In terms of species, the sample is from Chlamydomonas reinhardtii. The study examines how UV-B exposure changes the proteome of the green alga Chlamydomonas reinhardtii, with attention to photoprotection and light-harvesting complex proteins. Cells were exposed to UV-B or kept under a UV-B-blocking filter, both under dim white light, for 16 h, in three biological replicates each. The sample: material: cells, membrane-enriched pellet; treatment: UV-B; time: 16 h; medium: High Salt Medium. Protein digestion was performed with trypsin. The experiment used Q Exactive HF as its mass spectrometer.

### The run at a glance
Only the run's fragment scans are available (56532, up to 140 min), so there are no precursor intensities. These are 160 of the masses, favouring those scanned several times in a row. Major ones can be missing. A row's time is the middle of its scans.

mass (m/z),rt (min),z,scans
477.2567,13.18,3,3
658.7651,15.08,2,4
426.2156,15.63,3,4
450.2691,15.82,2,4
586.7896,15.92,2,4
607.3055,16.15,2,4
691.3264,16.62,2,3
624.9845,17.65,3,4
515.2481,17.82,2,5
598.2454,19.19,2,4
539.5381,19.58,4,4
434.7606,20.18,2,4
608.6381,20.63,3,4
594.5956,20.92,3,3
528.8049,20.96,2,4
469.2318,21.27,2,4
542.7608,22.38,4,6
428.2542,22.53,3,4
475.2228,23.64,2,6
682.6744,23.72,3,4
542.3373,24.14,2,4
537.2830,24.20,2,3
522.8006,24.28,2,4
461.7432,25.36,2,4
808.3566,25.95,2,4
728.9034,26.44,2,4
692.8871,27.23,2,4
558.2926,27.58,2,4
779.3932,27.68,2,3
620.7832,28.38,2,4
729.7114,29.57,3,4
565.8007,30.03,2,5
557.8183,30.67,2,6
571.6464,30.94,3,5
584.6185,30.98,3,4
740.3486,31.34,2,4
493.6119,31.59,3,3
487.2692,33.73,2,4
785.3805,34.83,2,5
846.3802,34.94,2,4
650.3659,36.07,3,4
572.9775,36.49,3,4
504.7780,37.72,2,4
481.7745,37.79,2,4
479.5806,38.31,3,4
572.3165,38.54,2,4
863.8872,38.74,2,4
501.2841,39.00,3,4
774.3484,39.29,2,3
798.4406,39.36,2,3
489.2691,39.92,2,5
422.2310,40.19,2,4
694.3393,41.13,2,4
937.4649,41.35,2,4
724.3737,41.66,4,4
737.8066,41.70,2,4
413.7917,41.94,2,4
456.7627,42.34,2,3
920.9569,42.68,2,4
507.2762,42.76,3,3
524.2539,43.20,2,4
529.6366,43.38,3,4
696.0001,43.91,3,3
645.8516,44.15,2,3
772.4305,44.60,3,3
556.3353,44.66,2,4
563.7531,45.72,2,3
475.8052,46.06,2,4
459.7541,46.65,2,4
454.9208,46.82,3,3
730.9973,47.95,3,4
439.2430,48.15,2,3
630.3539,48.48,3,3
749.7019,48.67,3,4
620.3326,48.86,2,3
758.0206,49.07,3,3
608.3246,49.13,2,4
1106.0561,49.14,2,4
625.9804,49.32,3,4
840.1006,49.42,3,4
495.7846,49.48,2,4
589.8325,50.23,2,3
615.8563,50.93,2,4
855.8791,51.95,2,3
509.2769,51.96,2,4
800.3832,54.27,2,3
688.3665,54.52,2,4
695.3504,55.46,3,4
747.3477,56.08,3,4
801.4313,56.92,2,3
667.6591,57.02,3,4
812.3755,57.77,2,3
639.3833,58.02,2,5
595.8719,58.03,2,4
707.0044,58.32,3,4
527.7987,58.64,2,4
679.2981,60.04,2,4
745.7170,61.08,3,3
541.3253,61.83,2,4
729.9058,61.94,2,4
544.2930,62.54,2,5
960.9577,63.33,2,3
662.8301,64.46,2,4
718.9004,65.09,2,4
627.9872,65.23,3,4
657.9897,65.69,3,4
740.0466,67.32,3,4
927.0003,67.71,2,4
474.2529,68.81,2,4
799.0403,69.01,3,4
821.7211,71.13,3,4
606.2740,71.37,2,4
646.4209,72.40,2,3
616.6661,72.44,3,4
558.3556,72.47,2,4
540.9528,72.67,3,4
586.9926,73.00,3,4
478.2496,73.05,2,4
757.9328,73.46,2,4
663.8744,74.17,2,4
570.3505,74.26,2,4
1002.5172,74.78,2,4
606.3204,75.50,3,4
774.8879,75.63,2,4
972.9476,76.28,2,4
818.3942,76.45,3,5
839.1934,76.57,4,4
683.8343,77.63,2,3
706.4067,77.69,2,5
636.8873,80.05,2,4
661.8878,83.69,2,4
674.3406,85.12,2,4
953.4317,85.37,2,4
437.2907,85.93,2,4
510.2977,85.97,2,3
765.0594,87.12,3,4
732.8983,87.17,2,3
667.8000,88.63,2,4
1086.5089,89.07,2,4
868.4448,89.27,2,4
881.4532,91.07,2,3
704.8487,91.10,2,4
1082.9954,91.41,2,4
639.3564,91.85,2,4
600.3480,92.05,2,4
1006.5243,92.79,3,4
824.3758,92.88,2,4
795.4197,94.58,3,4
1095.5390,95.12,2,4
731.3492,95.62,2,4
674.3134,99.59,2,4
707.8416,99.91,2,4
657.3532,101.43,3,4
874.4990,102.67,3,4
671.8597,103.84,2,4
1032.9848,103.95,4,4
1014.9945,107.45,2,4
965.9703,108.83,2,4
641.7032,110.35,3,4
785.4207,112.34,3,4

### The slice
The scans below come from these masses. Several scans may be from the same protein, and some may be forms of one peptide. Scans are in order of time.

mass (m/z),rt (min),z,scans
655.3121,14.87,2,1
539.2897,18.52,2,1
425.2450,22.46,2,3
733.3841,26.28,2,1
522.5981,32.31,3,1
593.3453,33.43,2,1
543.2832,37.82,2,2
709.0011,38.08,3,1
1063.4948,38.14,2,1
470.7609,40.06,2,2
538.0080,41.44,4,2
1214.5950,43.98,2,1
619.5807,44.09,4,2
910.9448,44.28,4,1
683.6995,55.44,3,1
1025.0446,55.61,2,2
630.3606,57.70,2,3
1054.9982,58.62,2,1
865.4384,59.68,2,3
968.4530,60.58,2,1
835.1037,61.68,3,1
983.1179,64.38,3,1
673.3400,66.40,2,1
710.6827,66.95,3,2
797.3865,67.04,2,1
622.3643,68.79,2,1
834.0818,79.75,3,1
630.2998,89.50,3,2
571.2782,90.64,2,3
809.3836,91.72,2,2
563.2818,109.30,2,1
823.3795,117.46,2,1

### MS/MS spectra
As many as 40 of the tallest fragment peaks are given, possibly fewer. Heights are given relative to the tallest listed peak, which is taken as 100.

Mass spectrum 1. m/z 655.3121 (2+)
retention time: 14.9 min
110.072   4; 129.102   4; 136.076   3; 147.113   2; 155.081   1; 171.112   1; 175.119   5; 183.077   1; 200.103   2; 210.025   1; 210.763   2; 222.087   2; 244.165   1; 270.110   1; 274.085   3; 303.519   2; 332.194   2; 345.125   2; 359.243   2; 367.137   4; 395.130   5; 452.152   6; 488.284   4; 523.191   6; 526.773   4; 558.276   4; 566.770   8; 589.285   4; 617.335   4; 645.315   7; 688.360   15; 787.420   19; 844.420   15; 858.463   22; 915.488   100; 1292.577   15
Labelled peaks:
* 915.488 = y9
* 858.463 = y8
* 787.420 = y7
* 688.360 = y6
* 523.191 = b5
* 452.152 = b4
* 395.130 = b3
* 175.119 = y1
* 526.773 = y10++
* 617.335 = y5
* 488.284 = y4
* 367.137 = a3
* 110.072 = imm H
* 359.243 = y3
* 171.112 = internal AV
Call: [Formyl]-DNHGAVAEEALR (confidence 90%)
From: Uncharacterized protein (CHLRE_09g388200v5, A8IZK3)

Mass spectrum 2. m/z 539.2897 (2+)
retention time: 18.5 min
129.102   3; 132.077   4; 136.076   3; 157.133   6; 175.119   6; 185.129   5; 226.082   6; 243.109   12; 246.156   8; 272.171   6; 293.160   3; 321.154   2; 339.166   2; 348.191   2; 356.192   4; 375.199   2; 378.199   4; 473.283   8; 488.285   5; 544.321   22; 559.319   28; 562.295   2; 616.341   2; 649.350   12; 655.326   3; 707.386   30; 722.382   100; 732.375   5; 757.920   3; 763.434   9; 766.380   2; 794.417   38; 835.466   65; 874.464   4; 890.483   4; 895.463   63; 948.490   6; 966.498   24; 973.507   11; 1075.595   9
Labelled peaks:
* 722.382 = y6
* 835.466 = y7
* 559.319 = y5
* 243.109 = b2
* 246.156 = y2
* 226.082 = b2-NH3
* 175.119 = y1
* 157.133 = internal AI-CO
* 488.285 = y4
* 185.129 = internal AI
* 356.192 = b3
* 136.076 = imm Y
* 348.191 = internal IYA
* 375.199 = y3
* 339.166 = b3-NH3
Call: NQIYAIEAR (confidence 99%)
From: Uncharacterized protein (CHLRE_09g411200v5, A8J4Q7)

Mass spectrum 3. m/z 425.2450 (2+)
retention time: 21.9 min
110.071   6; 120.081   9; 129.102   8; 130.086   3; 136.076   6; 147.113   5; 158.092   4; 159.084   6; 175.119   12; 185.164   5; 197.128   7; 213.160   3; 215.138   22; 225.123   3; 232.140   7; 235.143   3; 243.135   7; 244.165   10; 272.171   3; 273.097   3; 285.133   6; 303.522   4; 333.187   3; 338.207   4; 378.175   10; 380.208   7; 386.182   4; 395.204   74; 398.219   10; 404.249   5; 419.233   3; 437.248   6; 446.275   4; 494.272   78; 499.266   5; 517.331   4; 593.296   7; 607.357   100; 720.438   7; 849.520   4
Labelled peaks:
* 607.357 = y5
* 494.272 = y4
* 395.204 = y3
* 215.138 = a2
* 175.119 = y1
* 378.175 = y3-NH3
* 232.140 = y2
* 243.135 = b2
* 720.438 = y6
* 136.076 = imm Y
* 185.164 = internal LV-CO
* 338.207 = b3-H2O
* 158.092 = y1-NH3
* 225.123 = b2-H2O
* 213.160 = internal LV
Call: ELLVYGR (confidence 99%)
From: mitochondrial processing peptidase (CHLRE_12g523850v5, A8J5P7)

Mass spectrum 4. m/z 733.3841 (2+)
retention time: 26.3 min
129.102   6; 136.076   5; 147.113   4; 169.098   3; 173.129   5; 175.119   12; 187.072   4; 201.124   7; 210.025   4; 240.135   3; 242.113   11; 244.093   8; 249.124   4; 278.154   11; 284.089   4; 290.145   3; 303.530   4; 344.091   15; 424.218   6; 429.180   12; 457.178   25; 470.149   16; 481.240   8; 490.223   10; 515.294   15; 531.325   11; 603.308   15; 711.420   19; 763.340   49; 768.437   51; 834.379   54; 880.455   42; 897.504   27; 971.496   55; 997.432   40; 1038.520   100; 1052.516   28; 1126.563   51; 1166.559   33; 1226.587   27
Labelled peaks:
* 1038.520 = y10
* 880.455 = y8
* 175.119 = y1
* 531.325 = y5
* 201.124 = b2
* 173.129 = a2
* 136.076 = imm Y
Call: SLVQGTGYEVVSAR (confidence 70%) / another sequence or form (confidence 30%)
From: histidine kinase (CHLRE_17g733150v5, A0A2K3CR54), if the peptide is right

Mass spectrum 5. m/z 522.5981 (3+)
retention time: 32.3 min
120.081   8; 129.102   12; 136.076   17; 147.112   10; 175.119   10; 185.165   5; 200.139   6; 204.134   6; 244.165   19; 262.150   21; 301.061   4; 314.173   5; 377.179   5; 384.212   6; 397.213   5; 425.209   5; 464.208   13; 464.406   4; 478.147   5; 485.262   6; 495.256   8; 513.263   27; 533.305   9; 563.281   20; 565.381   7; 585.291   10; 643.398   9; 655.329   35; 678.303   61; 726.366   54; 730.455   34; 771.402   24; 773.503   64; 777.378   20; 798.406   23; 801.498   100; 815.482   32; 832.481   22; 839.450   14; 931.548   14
Labelled peaks:
* 678.303 = y6
* 513.263 = b5
* 771.402 = b7-H2O
* 262.150 = y2
* 563.281 = y5
* 777.378 = y7
* 136.076 = imm Y
* 464.208 = y4
* 175.119 = y1
* 495.256 = b5-H2O
* 425.209 = b4-NH3
* 314.173 = internal EAI
* 377.179 = y3
Call: LAQEAIYVDVSDSR (confidence 99%)
From: Uncharacterized protein (CHLRE_09g411200v5, A8J4Q7)

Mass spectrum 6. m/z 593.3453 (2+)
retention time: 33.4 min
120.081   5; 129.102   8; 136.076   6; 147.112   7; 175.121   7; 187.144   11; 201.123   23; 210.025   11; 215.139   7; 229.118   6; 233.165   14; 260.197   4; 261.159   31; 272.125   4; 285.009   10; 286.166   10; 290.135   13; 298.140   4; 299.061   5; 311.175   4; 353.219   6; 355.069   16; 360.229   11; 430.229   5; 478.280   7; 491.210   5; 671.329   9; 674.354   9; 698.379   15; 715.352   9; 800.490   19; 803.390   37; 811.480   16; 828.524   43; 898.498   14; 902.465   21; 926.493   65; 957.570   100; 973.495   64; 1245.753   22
Labelled peaks:
* 957.570 = y8
* 926.493 = b8
* 828.524 = y7
* 201.123 = a2
* 698.379 = b6
* 898.498 = a8
* 129.102 = y1-H2O
* 147.112 = y1
* 229.118 = b2
* 260.197 = y2
Call: DIEAIRVELK (confidence 95%)
From: Photosystem I assembly protein Ycf4 (ycf4, O20030)

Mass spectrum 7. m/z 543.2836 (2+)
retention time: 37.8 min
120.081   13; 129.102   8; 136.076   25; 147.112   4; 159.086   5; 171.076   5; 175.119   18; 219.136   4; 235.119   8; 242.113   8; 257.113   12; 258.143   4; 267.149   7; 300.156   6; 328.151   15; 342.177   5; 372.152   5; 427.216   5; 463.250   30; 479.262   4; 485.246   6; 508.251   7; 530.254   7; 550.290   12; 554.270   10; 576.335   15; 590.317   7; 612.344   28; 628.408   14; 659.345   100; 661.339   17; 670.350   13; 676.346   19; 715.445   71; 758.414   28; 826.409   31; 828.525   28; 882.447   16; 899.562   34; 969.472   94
Labelled peaks:
* 659.345 = y6
* 758.414 = y7
* 175.119 = y1
* 328.151 = b3
* 257.113 = b2
* 300.156 = a3
* 372.152 = internal DANA
* 427.216 = b4
Call: [Formyl]-IDAVDANAIR (confidence 40%) / another sequence or form (confidence 60%)
From: mitochondrial processing peptidase (CHLRE_12g523850v5, A8J5P7), if the peptide is right

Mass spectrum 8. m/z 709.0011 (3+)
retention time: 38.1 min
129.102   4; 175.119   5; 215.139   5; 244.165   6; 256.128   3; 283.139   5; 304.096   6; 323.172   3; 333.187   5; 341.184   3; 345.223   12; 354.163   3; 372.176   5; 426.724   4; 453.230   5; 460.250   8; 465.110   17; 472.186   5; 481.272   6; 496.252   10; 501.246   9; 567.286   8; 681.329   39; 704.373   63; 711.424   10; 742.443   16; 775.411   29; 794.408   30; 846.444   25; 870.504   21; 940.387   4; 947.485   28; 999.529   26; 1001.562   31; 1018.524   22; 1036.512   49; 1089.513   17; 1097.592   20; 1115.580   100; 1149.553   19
Labelled peaks:
* 1036.512 = y10
* 681.329 = y6
* 794.408 = y7
* 496.252 = y4
* 567.286 = y5
* 372.176 = b3
* 333.187 = y3
* 175.119 = y1
* 453.230 = b4-H2O
* 215.139 = a2
* 354.163 = b3-H2O
Call: ELEVEVENM[Oxidation]GGQLNAYTGR (confidence 90%)
From: mitochondrial processing peptidase (CHLRE_12g523850v5, A8J5P7)

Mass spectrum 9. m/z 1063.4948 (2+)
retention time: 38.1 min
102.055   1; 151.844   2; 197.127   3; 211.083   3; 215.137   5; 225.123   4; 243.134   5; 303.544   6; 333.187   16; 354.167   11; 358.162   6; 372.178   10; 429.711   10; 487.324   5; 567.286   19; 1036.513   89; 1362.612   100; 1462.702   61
Labelled peaks:
* 1036.513 = y10
* 567.286 = y5
* 333.187 = y3
* 354.167 = b3-H2O
* 372.178 = b3
* 358.162 = internal EVE
* 243.134 = b2
* 215.137 = a2
* 225.123 = b2-H2O
* 102.055 = a1
Call: ELEVEVENM[Oxidation]GGQLNAYTGR at M+1 (confidence 85%) / ELEVEVEN[Deamidated]M[Oxidation]GGQLNAYTGR (confidence 5%)
A deamidated peptide is hard to tell from a heavier isotope of the unmodified one.
From: mitochondrial processing peptidase (CHLRE_12g523850v5, A8J5P7)

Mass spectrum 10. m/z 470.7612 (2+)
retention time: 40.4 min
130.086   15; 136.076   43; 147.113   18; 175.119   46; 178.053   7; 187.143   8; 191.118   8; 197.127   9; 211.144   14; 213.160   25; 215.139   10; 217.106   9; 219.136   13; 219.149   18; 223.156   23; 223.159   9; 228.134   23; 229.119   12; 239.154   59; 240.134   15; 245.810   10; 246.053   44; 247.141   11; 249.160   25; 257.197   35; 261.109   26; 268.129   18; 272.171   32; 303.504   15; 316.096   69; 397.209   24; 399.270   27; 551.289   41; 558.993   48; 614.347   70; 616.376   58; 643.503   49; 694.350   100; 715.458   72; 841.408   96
Labelled peaks: no assignments
Call: no confident match

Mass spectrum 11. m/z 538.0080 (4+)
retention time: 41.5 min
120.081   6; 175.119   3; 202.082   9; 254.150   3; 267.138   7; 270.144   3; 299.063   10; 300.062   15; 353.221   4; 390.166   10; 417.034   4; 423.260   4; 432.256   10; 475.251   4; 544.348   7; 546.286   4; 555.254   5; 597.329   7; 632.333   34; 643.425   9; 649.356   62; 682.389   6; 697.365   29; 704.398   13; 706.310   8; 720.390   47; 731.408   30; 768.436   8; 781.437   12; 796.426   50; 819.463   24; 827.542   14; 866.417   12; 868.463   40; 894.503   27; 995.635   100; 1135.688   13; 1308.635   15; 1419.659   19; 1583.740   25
Labelled peaks:
* 868.463 = y8
* 632.333 = y6
* 731.408 = y7
* 1583.740 = y14
* 1419.659 = y13-NH3
* 1308.635 = y12
* 432.256 = y4
* 120.081 = imm F
* 254.150 = b3-H2O
* 175.119 = y1
Call: ASLM[Oxidation]FFQDSTHHVAESIGR (confidence 90%)
From: mitochondrial processing peptidase (CHLRE_12g523850v5, A8J5P7)

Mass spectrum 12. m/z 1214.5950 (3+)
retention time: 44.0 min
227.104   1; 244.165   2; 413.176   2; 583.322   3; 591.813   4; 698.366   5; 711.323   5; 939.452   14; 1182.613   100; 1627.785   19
Labelled peaks:
* 1182.613 = y10
* 1627.785 = b16-NH3
* 698.366 = y6
* 591.813 = y10++
* 244.165 = y2
* 227.104 = internal EP
Call: ATEESVEVKPVASTSESSEPEWVPVC[Carbamidomethyl]KPEDLPK at M+1 (confidence 60%) / another sequence or form (confidence 40%)
From: Uncharacterized protein (CHLRE_09g411200v5, A8J4Q7), if the peptide is right

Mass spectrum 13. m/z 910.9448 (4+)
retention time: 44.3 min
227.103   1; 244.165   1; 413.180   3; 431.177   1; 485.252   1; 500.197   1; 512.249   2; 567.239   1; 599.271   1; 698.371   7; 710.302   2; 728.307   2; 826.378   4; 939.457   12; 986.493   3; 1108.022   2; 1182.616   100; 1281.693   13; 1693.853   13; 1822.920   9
Labelled peaks:
* 1182.616 = y10
* 1693.853 = y14
* 1281.693 = y11
* 1822.920 = y15
* 698.371 = y6
* 986.493 = y8
* 413.180 = internal PEW
* 728.307 = b7-H2O
* 512.249 = internal PEWV
* 485.252 = internal PVC[Carbamidomethyl]K
* 244.165 = y2
* 431.177 = b4
* 500.197 = b5-H2O
* 599.271 = b6-H2O
* 227.103 = internal EP
Call: ATEESVEVKPVASTSESSEPEWVPVC[Carbamidomethyl]KPEDLPK (confidence 90%)
From: Uncharacterized protein (CHLRE_09g411200v5, A8J4Q7)

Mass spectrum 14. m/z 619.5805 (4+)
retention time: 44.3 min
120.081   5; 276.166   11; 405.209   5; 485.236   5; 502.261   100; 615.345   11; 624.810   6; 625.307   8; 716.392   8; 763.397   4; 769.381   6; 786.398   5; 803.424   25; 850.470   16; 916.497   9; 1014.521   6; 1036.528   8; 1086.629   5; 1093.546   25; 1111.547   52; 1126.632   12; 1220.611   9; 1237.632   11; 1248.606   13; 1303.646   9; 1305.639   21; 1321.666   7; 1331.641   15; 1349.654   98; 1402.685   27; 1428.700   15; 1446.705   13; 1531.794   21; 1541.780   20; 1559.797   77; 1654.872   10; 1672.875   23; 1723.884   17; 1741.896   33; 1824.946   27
Labelled peaks:
* 502.261 = y4
* 1349.654 = b12
* 1559.797 = b14
* 1111.547 = b10
* 1741.896 = b16-H2O
* 803.424 = y7
* 1093.546 = b10-H2O
* 1672.875 = b15
* 1531.794 = a14
* 1541.780 = b14-H2O
* 1331.641 = b12-H2O
* 1428.700 = b13-H2O
* 1446.705 = b13
* 1248.606 = b11
* 1126.632 = y10
* 276.166 = y2
* 615.345 = y5
* 1654.872 = b15-H2O
* 916.497 = y8
* 1220.611 = a11
* 716.392 = y6
* 625.307 = b11++ M+1
* 1321.666 = a12
* 624.810 = b11++
* 405.209 = y3
* 786.398 = b7
* 485.236 = y4-NH3
* 120.081 = imm F
Call: FSNPRPSPIDHTPLLSTLPETR (confidence 99%)
From: mitochondrial processing peptidase (CHLRE_12g523850v5, A8J5P7)

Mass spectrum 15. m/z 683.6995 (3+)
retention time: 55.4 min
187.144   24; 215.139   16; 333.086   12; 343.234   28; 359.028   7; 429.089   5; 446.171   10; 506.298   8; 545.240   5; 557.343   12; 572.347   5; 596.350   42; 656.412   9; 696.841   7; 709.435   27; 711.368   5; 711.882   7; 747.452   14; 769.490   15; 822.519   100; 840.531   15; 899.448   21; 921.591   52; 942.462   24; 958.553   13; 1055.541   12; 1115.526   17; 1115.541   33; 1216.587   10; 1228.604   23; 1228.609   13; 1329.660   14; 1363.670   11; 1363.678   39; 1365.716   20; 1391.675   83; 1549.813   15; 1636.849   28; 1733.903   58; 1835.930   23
Labelled peaks:
* 1733.903 = y14
* 343.234 = y3
* 1636.849 = y13
* 187.144 = a2
* 215.139 = b2
* 1549.813 = y12
* 958.553 = y8
* 506.298 = y4
Call: TLTPSQFC[Carbamidomethyl]RPLEIYPVK (confidence 90%)
From: Uncharacterized protein (CHLRE_09g411200v5, A8J4Q7)
Likely co-fragmented peptide: GC[Carbamidomethyl]DLVIIPAGVPR (2+, m/z 683.88): b3 333.086, b4 446.171, b5 545.240, y6 596.350, y7 709.435, y8 822.519, y9 921.591

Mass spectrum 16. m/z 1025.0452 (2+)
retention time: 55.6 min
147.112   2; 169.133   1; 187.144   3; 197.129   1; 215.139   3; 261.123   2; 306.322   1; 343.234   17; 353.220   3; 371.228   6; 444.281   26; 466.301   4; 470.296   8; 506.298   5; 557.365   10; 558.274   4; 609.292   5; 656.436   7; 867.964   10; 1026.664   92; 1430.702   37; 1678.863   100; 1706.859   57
Same neutral mass as scan 15, in a different charge state and at about the same time. Recurring here: that scan's b2, y3 and y4.
Labelled peaks:
* 1678.863 = a14
* 1706.859 = b14
* 1430.702 = b12
* 343.234 = y3
* 506.298 = y4
* 215.139 = b2
* 187.144 = a2
* 147.112 = y1
* 197.129 = b2-H2O
Call: TLTPSQFC[Carbamidomethyl]RPLEIYPVK (confidence 90%)
From: Uncharacterized protein (CHLRE_09g411200v5, A8J4Q7)

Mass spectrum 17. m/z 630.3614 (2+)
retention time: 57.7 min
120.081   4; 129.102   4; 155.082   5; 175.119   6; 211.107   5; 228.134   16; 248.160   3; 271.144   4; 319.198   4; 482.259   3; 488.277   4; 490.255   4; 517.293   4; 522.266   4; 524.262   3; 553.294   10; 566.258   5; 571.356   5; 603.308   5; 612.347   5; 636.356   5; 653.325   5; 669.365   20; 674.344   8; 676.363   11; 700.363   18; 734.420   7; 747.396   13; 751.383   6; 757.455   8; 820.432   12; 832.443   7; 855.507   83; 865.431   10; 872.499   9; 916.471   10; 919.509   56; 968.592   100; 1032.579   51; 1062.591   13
Labelled peaks:
* 968.592 = y9-CH4SO
* 855.507 = y8-CH4SO
* 919.509 = y8
* 1032.579 = y9
* 228.134 = b2
* 734.420 = y6
* 175.119 = y1
* 571.356 = y5-CH4SO
* 211.107 = b2-NH3
* 522.266 = y4
Call: VQIGQVLM[Oxidation]SIR (confidence 99%)
From: Uncharacterized protein (CHLRE_09g388200v5, A8IZK3)
Likely co-fragmented peptide: GPLQNLSDHLANPGTNNAFAYATK (4+, m/z 629.32): b2 155.082, y2 248.160, y3 319.198, y4 482.259, y5 553.294, y6 700.363

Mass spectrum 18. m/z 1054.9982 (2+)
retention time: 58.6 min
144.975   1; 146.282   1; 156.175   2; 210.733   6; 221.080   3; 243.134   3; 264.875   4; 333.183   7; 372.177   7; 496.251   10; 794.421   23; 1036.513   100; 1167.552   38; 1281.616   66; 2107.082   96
Relative to scan 8, this peptide measures about 16.00 Da lighter. Recurring here: scan 8's b3, y3, y4, y7 and y10.
Labelled peaks:
* 1036.513 = y10
* 1281.616 = y12
* 1167.552 = y11
* 794.421 = y7
* 496.251 = y4
* 333.183 = y3
* 372.177 = b3
* 243.134 = b2
Call: ELEVEVENMGGQLNAYTGR (confidence 90%)
From: mitochondrial processing peptidase (CHLRE_12g523850v5, A8J5P7)

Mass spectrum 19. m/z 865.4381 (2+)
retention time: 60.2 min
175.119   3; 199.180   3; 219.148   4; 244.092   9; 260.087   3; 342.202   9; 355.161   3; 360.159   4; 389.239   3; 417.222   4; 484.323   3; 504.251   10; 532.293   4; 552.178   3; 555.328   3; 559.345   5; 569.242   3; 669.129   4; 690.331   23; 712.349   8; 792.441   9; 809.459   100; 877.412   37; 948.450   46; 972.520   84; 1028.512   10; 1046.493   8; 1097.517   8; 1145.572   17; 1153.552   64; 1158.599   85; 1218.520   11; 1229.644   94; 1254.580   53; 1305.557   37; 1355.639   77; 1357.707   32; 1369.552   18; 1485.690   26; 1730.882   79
Labelled peaks:
* 809.459 = y7
* 1229.644 = y10
* 1158.599 = y9
* 972.520 = y8
* 1357.707 = y11
* 792.441 = y7-NH3
* 260.087 = b3
* 175.119 = y1
* 355.161 = b4-H2O
* 484.323 = y4
Call: DGSIQAWYPNNPVLR (confidence 99%)
From: Uncharacterized protein (CHLRE_09g411200v5, A8J4Q7)

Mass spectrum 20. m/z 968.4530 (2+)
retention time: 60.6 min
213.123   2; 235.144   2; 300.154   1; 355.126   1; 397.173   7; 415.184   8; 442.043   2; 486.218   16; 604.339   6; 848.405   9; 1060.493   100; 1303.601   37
Labelled peaks:
* 1060.493 = y10
* 1303.601 = y13
* 486.218 = b5
* 848.405 = y8
* 415.184 = b4
* 397.173 = b4-H2O
* 604.339 = y6
* 213.123 = b2
* 300.154 = b3
Call: [Formyl]-LASDAFGSVPDEDAATSVR (confidence 40%) / another sequence or form (confidence 60%)
From: mitochondrial processing peptidase (CHLRE_12g523850v5, A8J5P7), if the peptide is right

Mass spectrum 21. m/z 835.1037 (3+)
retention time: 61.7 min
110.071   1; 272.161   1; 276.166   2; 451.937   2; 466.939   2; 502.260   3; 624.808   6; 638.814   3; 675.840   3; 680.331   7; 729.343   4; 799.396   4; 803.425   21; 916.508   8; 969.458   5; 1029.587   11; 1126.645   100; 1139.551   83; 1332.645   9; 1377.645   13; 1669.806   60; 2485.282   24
Labelled peaks:
* 1126.645 = y10
* 1139.551 = b10
* 803.425 = y7
* 1377.645 = b12
* 1029.587 = y9
* 916.508 = y8
* 680.331 = b12-H2O++
* 729.343 = b13-NH3++
* 502.260 = y4
* 638.814 = b11++
* 276.166 = y2
* 110.071 = imm H
Call: [Formyl]-FSNPRPSPIDHTPLLSTLPETR (confidence 35%) / another sequence or form (confidence 65%)
From: mitochondrial processing peptidase (CHLRE_12g523850v5, A8J5P7), if the peptide is right

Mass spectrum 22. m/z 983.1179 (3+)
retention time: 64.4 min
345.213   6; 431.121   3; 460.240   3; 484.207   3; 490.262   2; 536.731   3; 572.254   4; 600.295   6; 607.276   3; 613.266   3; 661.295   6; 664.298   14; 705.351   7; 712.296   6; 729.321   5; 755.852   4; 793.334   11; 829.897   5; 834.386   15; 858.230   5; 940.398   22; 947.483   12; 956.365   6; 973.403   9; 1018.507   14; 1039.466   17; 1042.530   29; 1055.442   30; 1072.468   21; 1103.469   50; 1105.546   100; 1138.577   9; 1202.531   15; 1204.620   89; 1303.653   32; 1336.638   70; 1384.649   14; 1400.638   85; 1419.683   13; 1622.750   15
Labelled peaks:
* 1400.638 = y12
* 1336.638 = y12-CH4SO
* 1103.469 = y9
* 1055.442 = b12-NH3
* 940.398 = y8
* 1072.468 = b12
* 1039.466 = y9-CH4SO
* 1202.531 = y10
* 664.298 = y6
* 793.334 = y7
* 973.403 = b11
* 956.365 = b11-NH3
* 345.213 = y3
* 600.295 = y6-CH4SO
* 755.852 = y13-H2O++
* 460.240 = y4
* 484.207 = b7-H2O
* 613.266 = b8-H2O
* 607.276 = y5
Call: GGAGTSAENNNVFTVQPTVYFEGM[Oxidation]DPTK (confidence 90%)
From: Uncharacterized protein (CHLRE_09g411200v5, A8J4Q7)

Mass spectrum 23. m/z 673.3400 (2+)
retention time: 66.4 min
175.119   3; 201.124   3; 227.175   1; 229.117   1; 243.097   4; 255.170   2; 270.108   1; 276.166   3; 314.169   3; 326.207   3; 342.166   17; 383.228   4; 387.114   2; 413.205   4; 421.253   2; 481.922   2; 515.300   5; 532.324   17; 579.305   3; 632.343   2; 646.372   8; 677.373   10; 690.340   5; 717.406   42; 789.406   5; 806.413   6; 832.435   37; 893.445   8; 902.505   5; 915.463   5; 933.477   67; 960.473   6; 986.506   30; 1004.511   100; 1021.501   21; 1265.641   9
Labelled peaks:
* 1004.511 = y9
* 933.477 = y8
* 717.406 = y6
* 832.435 = y7
* 986.506 = y9-H2O
* 532.324 = y4
* 342.166 = b3
* 646.372 = y5
* 915.463 = y8-H2O
* 515.300 = y4-NH3
* 413.205 = b4
* 243.097 = b2
* 314.169 = a3
* 175.119 = y1
Call: [Formyl]-DVVATDANPFLR (confidence 85%) / another sequence or form (confidence 15%)
From: mitochondrial processing peptidase (CHLRE_12g523850v5, A8J5P7)

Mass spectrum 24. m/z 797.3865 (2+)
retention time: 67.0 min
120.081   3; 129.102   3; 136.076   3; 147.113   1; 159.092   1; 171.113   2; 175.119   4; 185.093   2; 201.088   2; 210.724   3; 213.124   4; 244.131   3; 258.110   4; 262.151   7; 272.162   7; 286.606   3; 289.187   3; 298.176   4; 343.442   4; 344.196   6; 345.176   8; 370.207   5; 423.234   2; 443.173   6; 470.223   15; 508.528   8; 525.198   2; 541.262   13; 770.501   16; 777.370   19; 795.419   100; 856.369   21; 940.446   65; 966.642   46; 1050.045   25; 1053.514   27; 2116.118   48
Relative to scan 5, this peptide measures about 27.99 Da heavier. Shared peaks include that scan's y1, y2 and y7. Shifted by that mass: scan 5's b5 to 541.262.
Labelled peaks:
* 940.446 = y8
* 1053.514 = y9
* 777.370 = y7
* 470.223 = b4
* 541.262 = b5
* 262.151 = y2
* 213.124 = b2
* 175.119 = y1
* 136.076 = imm Y
Call: [Formyl]-LAQEAIYVDVSDSR (confidence 90%)
From: Uncharacterized protein (CHLRE_09g411200v5, A8J4Q7)

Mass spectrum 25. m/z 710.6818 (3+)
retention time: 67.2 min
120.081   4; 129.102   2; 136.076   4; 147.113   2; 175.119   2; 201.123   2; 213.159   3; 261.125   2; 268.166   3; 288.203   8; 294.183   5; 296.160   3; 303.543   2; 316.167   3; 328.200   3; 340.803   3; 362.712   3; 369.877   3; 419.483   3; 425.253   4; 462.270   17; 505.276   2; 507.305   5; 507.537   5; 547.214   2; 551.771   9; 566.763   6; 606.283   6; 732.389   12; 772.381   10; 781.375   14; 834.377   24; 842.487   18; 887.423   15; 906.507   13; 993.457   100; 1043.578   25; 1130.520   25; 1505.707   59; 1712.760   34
Labelled peaks:
* 993.457 = b9
* 1505.707 = b13
* 1130.520 = b10
* 462.270 = y4
* 887.423 = y7
* 781.375 = b7
* 294.183 = y2
* 120.081 = imm F
* 136.076 = imm Y
* 316.167 = internal PAF
* 296.160 = b3
* 268.166 = a3
* 147.113 = y1
* 129.102 = y1-H2O
* 261.125 = internal YP
Call: [Formyl]-GPLAEREPDHIFDYPAFK (confidence 90%)
From: Uncharacterized protein (CHLRE_09g388200v5, A8IZK3)

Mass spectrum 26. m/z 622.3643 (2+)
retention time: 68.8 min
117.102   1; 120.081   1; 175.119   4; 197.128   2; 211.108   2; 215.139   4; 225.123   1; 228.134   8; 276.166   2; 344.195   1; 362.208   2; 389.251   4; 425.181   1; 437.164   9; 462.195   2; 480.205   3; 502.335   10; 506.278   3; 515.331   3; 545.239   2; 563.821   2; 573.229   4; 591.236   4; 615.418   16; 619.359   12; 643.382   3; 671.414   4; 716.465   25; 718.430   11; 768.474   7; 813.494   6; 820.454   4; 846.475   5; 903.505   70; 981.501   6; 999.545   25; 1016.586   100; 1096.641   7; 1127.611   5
Relative to scan 17, this peptide measures about 15.99 Da lighter. Recurring here: scan 17's b2 and y1. Moved by the same mass: that scan's y4 to 506.278, y6 to 718.430, y8 to 903.505, y9 to 1016.586.
Labelled peaks:
* 1016.586 = y9
* 903.505 = y8
* 619.359 = y5
* 718.430 = y6
* 228.134 = b2
* 1127.611 = y10-NH3
* 846.475 = y7
* 175.119 = y1
* 506.278 = y4
* 563.821 = y10-H2O++
* 211.108 = b2-NH3
Call: VQIGQVLMSIR (confidence 99%)
From: Uncharacterized protein (CHLRE_09g388200v5, A8IZK3)
Likely co-fragmented peptide: ALFDPSHTLNPGVILNR (3+, m/z 622.01): y4 515.331, y6 671.414, y7 768.474, y10 1096.641

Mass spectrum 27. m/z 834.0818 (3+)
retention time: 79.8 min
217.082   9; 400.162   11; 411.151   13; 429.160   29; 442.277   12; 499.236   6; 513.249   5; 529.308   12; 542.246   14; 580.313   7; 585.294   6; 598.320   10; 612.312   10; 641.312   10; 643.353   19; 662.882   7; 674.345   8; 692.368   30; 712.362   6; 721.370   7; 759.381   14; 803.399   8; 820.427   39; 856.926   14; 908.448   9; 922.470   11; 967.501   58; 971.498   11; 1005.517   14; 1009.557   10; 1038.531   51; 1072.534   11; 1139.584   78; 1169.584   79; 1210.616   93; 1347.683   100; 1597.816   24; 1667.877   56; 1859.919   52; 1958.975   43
Labelled peaks:
* 1347.683 = y12
* 1210.616 = y11
* 1139.584 = y10
* 967.501 = y8
* 1859.919 = y16
* 1038.531 = y9
* 1958.975 = y17
* 820.427 = y7
* 692.368 = y6
* 429.160 = b4
* 1597.816 = y14
* 856.926 = y15++
* 542.246 = b5
* 411.151 = b4-H2O
* 529.308 = y5
* 442.277 = y4
* 400.162 = internal FDH
* 641.312 = b6
* 217.082 = internal SE
* 674.345 = y12++
* 803.399 = y7-NH3
Call: [Gln->pyro-Glu]-QTSELVFDHLHATAFQYSPLGR (confidence 99%)
From: mitochondrial processing peptidase (CHLRE_12g523850v5, A8J5P7)

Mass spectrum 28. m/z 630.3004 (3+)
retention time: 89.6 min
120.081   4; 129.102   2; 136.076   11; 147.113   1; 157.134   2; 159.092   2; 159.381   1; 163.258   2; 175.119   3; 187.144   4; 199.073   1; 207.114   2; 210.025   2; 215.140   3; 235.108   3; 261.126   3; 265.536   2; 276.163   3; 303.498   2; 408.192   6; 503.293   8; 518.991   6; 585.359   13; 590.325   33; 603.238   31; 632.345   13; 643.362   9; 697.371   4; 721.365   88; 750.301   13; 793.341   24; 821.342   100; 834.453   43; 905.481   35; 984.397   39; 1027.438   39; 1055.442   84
Labelled peaks:
* 821.342 = b7
* 721.365 = y6
* 1055.442 = b9
* 834.453 = y7
* 984.397 = b8
* 905.481 = y8
* 590.325 = y5
* 603.238 = b5
* 793.341 = a7
* 750.301 = b6
* 136.076 = imm Y
* 503.293 = y4
* 187.144 = internal LT-CO
* 120.081 = imm F
* 235.108 = internal AY
* 215.140 = internal LT
* 175.119 = y1
* 276.163 = y2
* 207.114 = internal AY-CO
Call: DRSEDFAYAIMSNLTR (confidence 99%)
From: mitochondrial processing peptidase (CHLRE_12g523850v5, A8J5P7)

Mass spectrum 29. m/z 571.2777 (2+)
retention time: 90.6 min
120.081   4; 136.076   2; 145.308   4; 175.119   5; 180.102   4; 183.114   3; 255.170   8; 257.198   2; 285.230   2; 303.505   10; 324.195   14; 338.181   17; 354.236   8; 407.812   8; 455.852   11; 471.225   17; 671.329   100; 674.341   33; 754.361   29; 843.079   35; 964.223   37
Labelled peaks:
* 671.329 = y4
* 471.225 = b4
* 338.181 = y2
* 324.195 = b3
* 175.119 = y1
* 120.081 = imm F
* 183.114 = a2
* 136.076 = imm Y
Call: [Gln->pyro-Glu]-QVLM[Oxidation]FWYR (confidence 98%)
From: Uncharacterized protein (CHLRE_09g411200v5, A8J4Q7)

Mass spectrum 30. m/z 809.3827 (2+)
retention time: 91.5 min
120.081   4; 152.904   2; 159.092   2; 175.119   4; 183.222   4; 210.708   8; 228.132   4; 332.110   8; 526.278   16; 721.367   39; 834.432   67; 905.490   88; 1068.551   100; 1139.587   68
Relative to scan 28, this peptide measures about 271.13 Da lighter. Shared peaks include scan 28's y1, y6 and y8. Moved by the same mass: scan 28's b5 to 332.110 (b3 here).
Labelled peaks:
* 1068.551 = y9
* 905.490 = y8
* 1139.587 = y10
* 721.367 = y6
* 332.110 = b3
* 175.119 = y1
* 120.081 = imm F
Call: SEDFAYAIMSNLTR (confidence 90%)
From: mitochondrial processing peptidase (CHLRE_12g523850v5, A8J5P7)

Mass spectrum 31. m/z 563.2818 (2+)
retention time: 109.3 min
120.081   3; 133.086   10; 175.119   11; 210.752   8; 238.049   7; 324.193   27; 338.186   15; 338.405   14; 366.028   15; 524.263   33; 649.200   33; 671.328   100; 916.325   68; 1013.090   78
Compared with scan 29, this peptide measures about 15.99 Da lighter. Shared peaks include that scan's b3, y1, y2 and y4.
Labelled peaks:
* 671.328 = y4
* 524.263 = y3
* 324.193 = b3
* 338.186 = y2
* 175.119 = y1
* 120.081 = imm F
Call: [Gln->pyro-Glu]-QVLMFWYR (confidence 99%)
From: Uncharacterized protein (CHLRE_09g411200v5, A8J4Q7)

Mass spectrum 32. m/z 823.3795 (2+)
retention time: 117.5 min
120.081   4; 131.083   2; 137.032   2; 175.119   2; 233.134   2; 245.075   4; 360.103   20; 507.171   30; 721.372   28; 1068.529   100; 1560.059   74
Labelled peaks:
* 507.171 = b4
* 360.103 = b3
* 245.075 = b2
* 120.081 = imm F
* 175.119 = y1
Call: [Formyl]-SEDFAYAIMSNLTR (confidence 40%) / another sequence or form (confidence 60%)
From: mitochondrial processing peptidase (CHLRE_12g523850v5, A8J5P7), if the peptide is right

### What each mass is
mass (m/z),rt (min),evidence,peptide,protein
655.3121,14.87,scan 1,[Formyl]-DNHGAVAEEALR,Uncharacterized protein (A8IZK3)
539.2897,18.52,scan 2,NQIYAIEAR,Uncharacterized protein (A8J4Q7)
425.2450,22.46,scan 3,ELLVYGR,mitochondrial processing peptidase (A8J5P7)
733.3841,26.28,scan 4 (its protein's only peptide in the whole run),SLVQGTGYEVVSAR (uncertain),"histidine kinase (A0A2K3CR54), if the peptide is right (rests on one peptide)"
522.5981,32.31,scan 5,LAQEAIYVDVSDSR,Uncharacterized protein (A8J4Q7)
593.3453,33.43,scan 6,DIEAIRVELK,ycf4
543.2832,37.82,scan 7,[Formyl]-IDAVDANAIR (only a guess),"mitochondrial processing peptidase (A8J5P7), if the peptide is right"
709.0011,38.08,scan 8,ELEVEVENM[Oxidation]GGQLNAYTGR,mitochondrial processing peptidase (A8J5P7)
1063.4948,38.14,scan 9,ELEVEVENM[Oxidation]GGQLNAYTGR at M+1,mitochondrial processing peptidase (A8J5P7)
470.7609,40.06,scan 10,unknown,-
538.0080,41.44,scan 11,ASLM[Oxidation]FFQDSTHHVAESIGR,mitochondrial processing peptidase (A8J5P7)
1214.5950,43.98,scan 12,ATEESVEVKPVASTSESSEPEWVPVC[Carbamidomethyl]KPEDLPK at M+1 (uncertain),"Uncharacterized protein (A8J4Q7), if the peptide is right"
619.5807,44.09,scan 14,FSNPRPSPIDHTPLLSTLPETR,mitochondrial processing peptidase (A8J5P7)
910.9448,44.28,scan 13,ATEESVEVKPVASTSESSEPEWVPVC[Carbamidomethyl]KPEDLPK,Uncharacterized protein (A8J4Q7)
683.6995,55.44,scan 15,TLTPSQFC[Carbamidomethyl]RPLEIYPVK,Uncharacterized protein (A8J4Q7)
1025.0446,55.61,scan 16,TLTPSQFC[Carbamidomethyl]RPLEIYPVK,Uncharacterized protein (A8J4Q7)
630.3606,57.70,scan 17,VQIGQVLM[Oxidation]SIR,Uncharacterized protein (A8IZK3)
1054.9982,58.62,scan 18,ELEVEVENMGGQLNAYTGR,mitochondrial processing peptidase (A8J5P7)
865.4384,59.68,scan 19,DGSIQAWYPNNPVLR,Uncharacterized protein (A8J4Q7)
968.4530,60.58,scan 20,[Formyl]-LASDAFGSVPDEDAATSVR (only a guess),"mitochondrial processing peptidase (A8J5P7), if the peptide is right"
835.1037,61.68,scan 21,[Formyl]-FSNPRPSPIDHTPLLSTLPETR (only a guess),"mitochondrial processing peptidase (A8J5P7), if the peptide is right"
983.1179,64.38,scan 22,GGAGTSAENNNVFTVQPTVYFEGM[Oxidation]DPTK,Uncharacterized protein (A8J4Q7)
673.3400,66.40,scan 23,[Formyl]-DVVATDANPFLR,mitochondrial processing peptidase (A8J5P7)
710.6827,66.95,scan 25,[Formyl]-GPLAEREPDHIFDYPAFK,Uncharacterized protein (A8IZK3)
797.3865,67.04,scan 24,[Formyl]-LAQEAIYVDVSDSR,Uncharacterized protein (A8J4Q7)
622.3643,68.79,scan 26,VQIGQVLMSIR,Uncharacterized protein (A8IZK3)
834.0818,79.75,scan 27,[Gln->pyro-Glu]-QTSELVFDHLHATAFQYSPLGR,mitochondrial processing peptidase (A8J5P7)
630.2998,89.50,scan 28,DRSEDFAYAIMSNLTR,mitochondrial processing peptidase (A8J5P7)
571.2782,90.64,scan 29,[Gln->pyro-Glu]-QVLM[Oxidation]FWYR,Uncharacterized protein (A8J4Q7)
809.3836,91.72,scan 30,SEDFAYAIMSNLTR,mitochondrial processing peptidase (A8J5P7)
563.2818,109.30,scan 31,[Gln->pyro-Glu]-QVLMFWYR,Uncharacterized protein (A8J4Q7)
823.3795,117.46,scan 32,[Formyl]-SEDFAYAIMSNLTR (only a guess),"mitochondrial processing peptidase (A8J5P7), if the peptide is right"

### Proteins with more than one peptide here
- Scans 1, 17, 25 and 26: 3 peptides of Uncharacterized protein (CHLRE_09g388200v5, A8IZK3). These scans cover residues 129-139, 142-153 and 204-221 of its 230 residues.
- Scans 2, 5, 13, 15, 16, 19, 22, 24, 29 and 31: 7 peptides of Uncharacterized protein (CHLRE_09g411200v5, A8J4Q7). These scans cover residues 54-86, 98-114, 149-194 and 204-231 of its 306 residues. Scan 12 may belong here too.
- Scans 3, 8, 9, 11, 14, 18, 23, 27, 28 and 30: 8 peptides of mitochondrial processing peptidase (CHLRE_12g523850v5, A8J5P7). These scans cover residues 27-60, 120-138, 190-211, 378-393 and 412-437 of its 495 residues. Scans 7, 20, 21 and 32 may belong here too.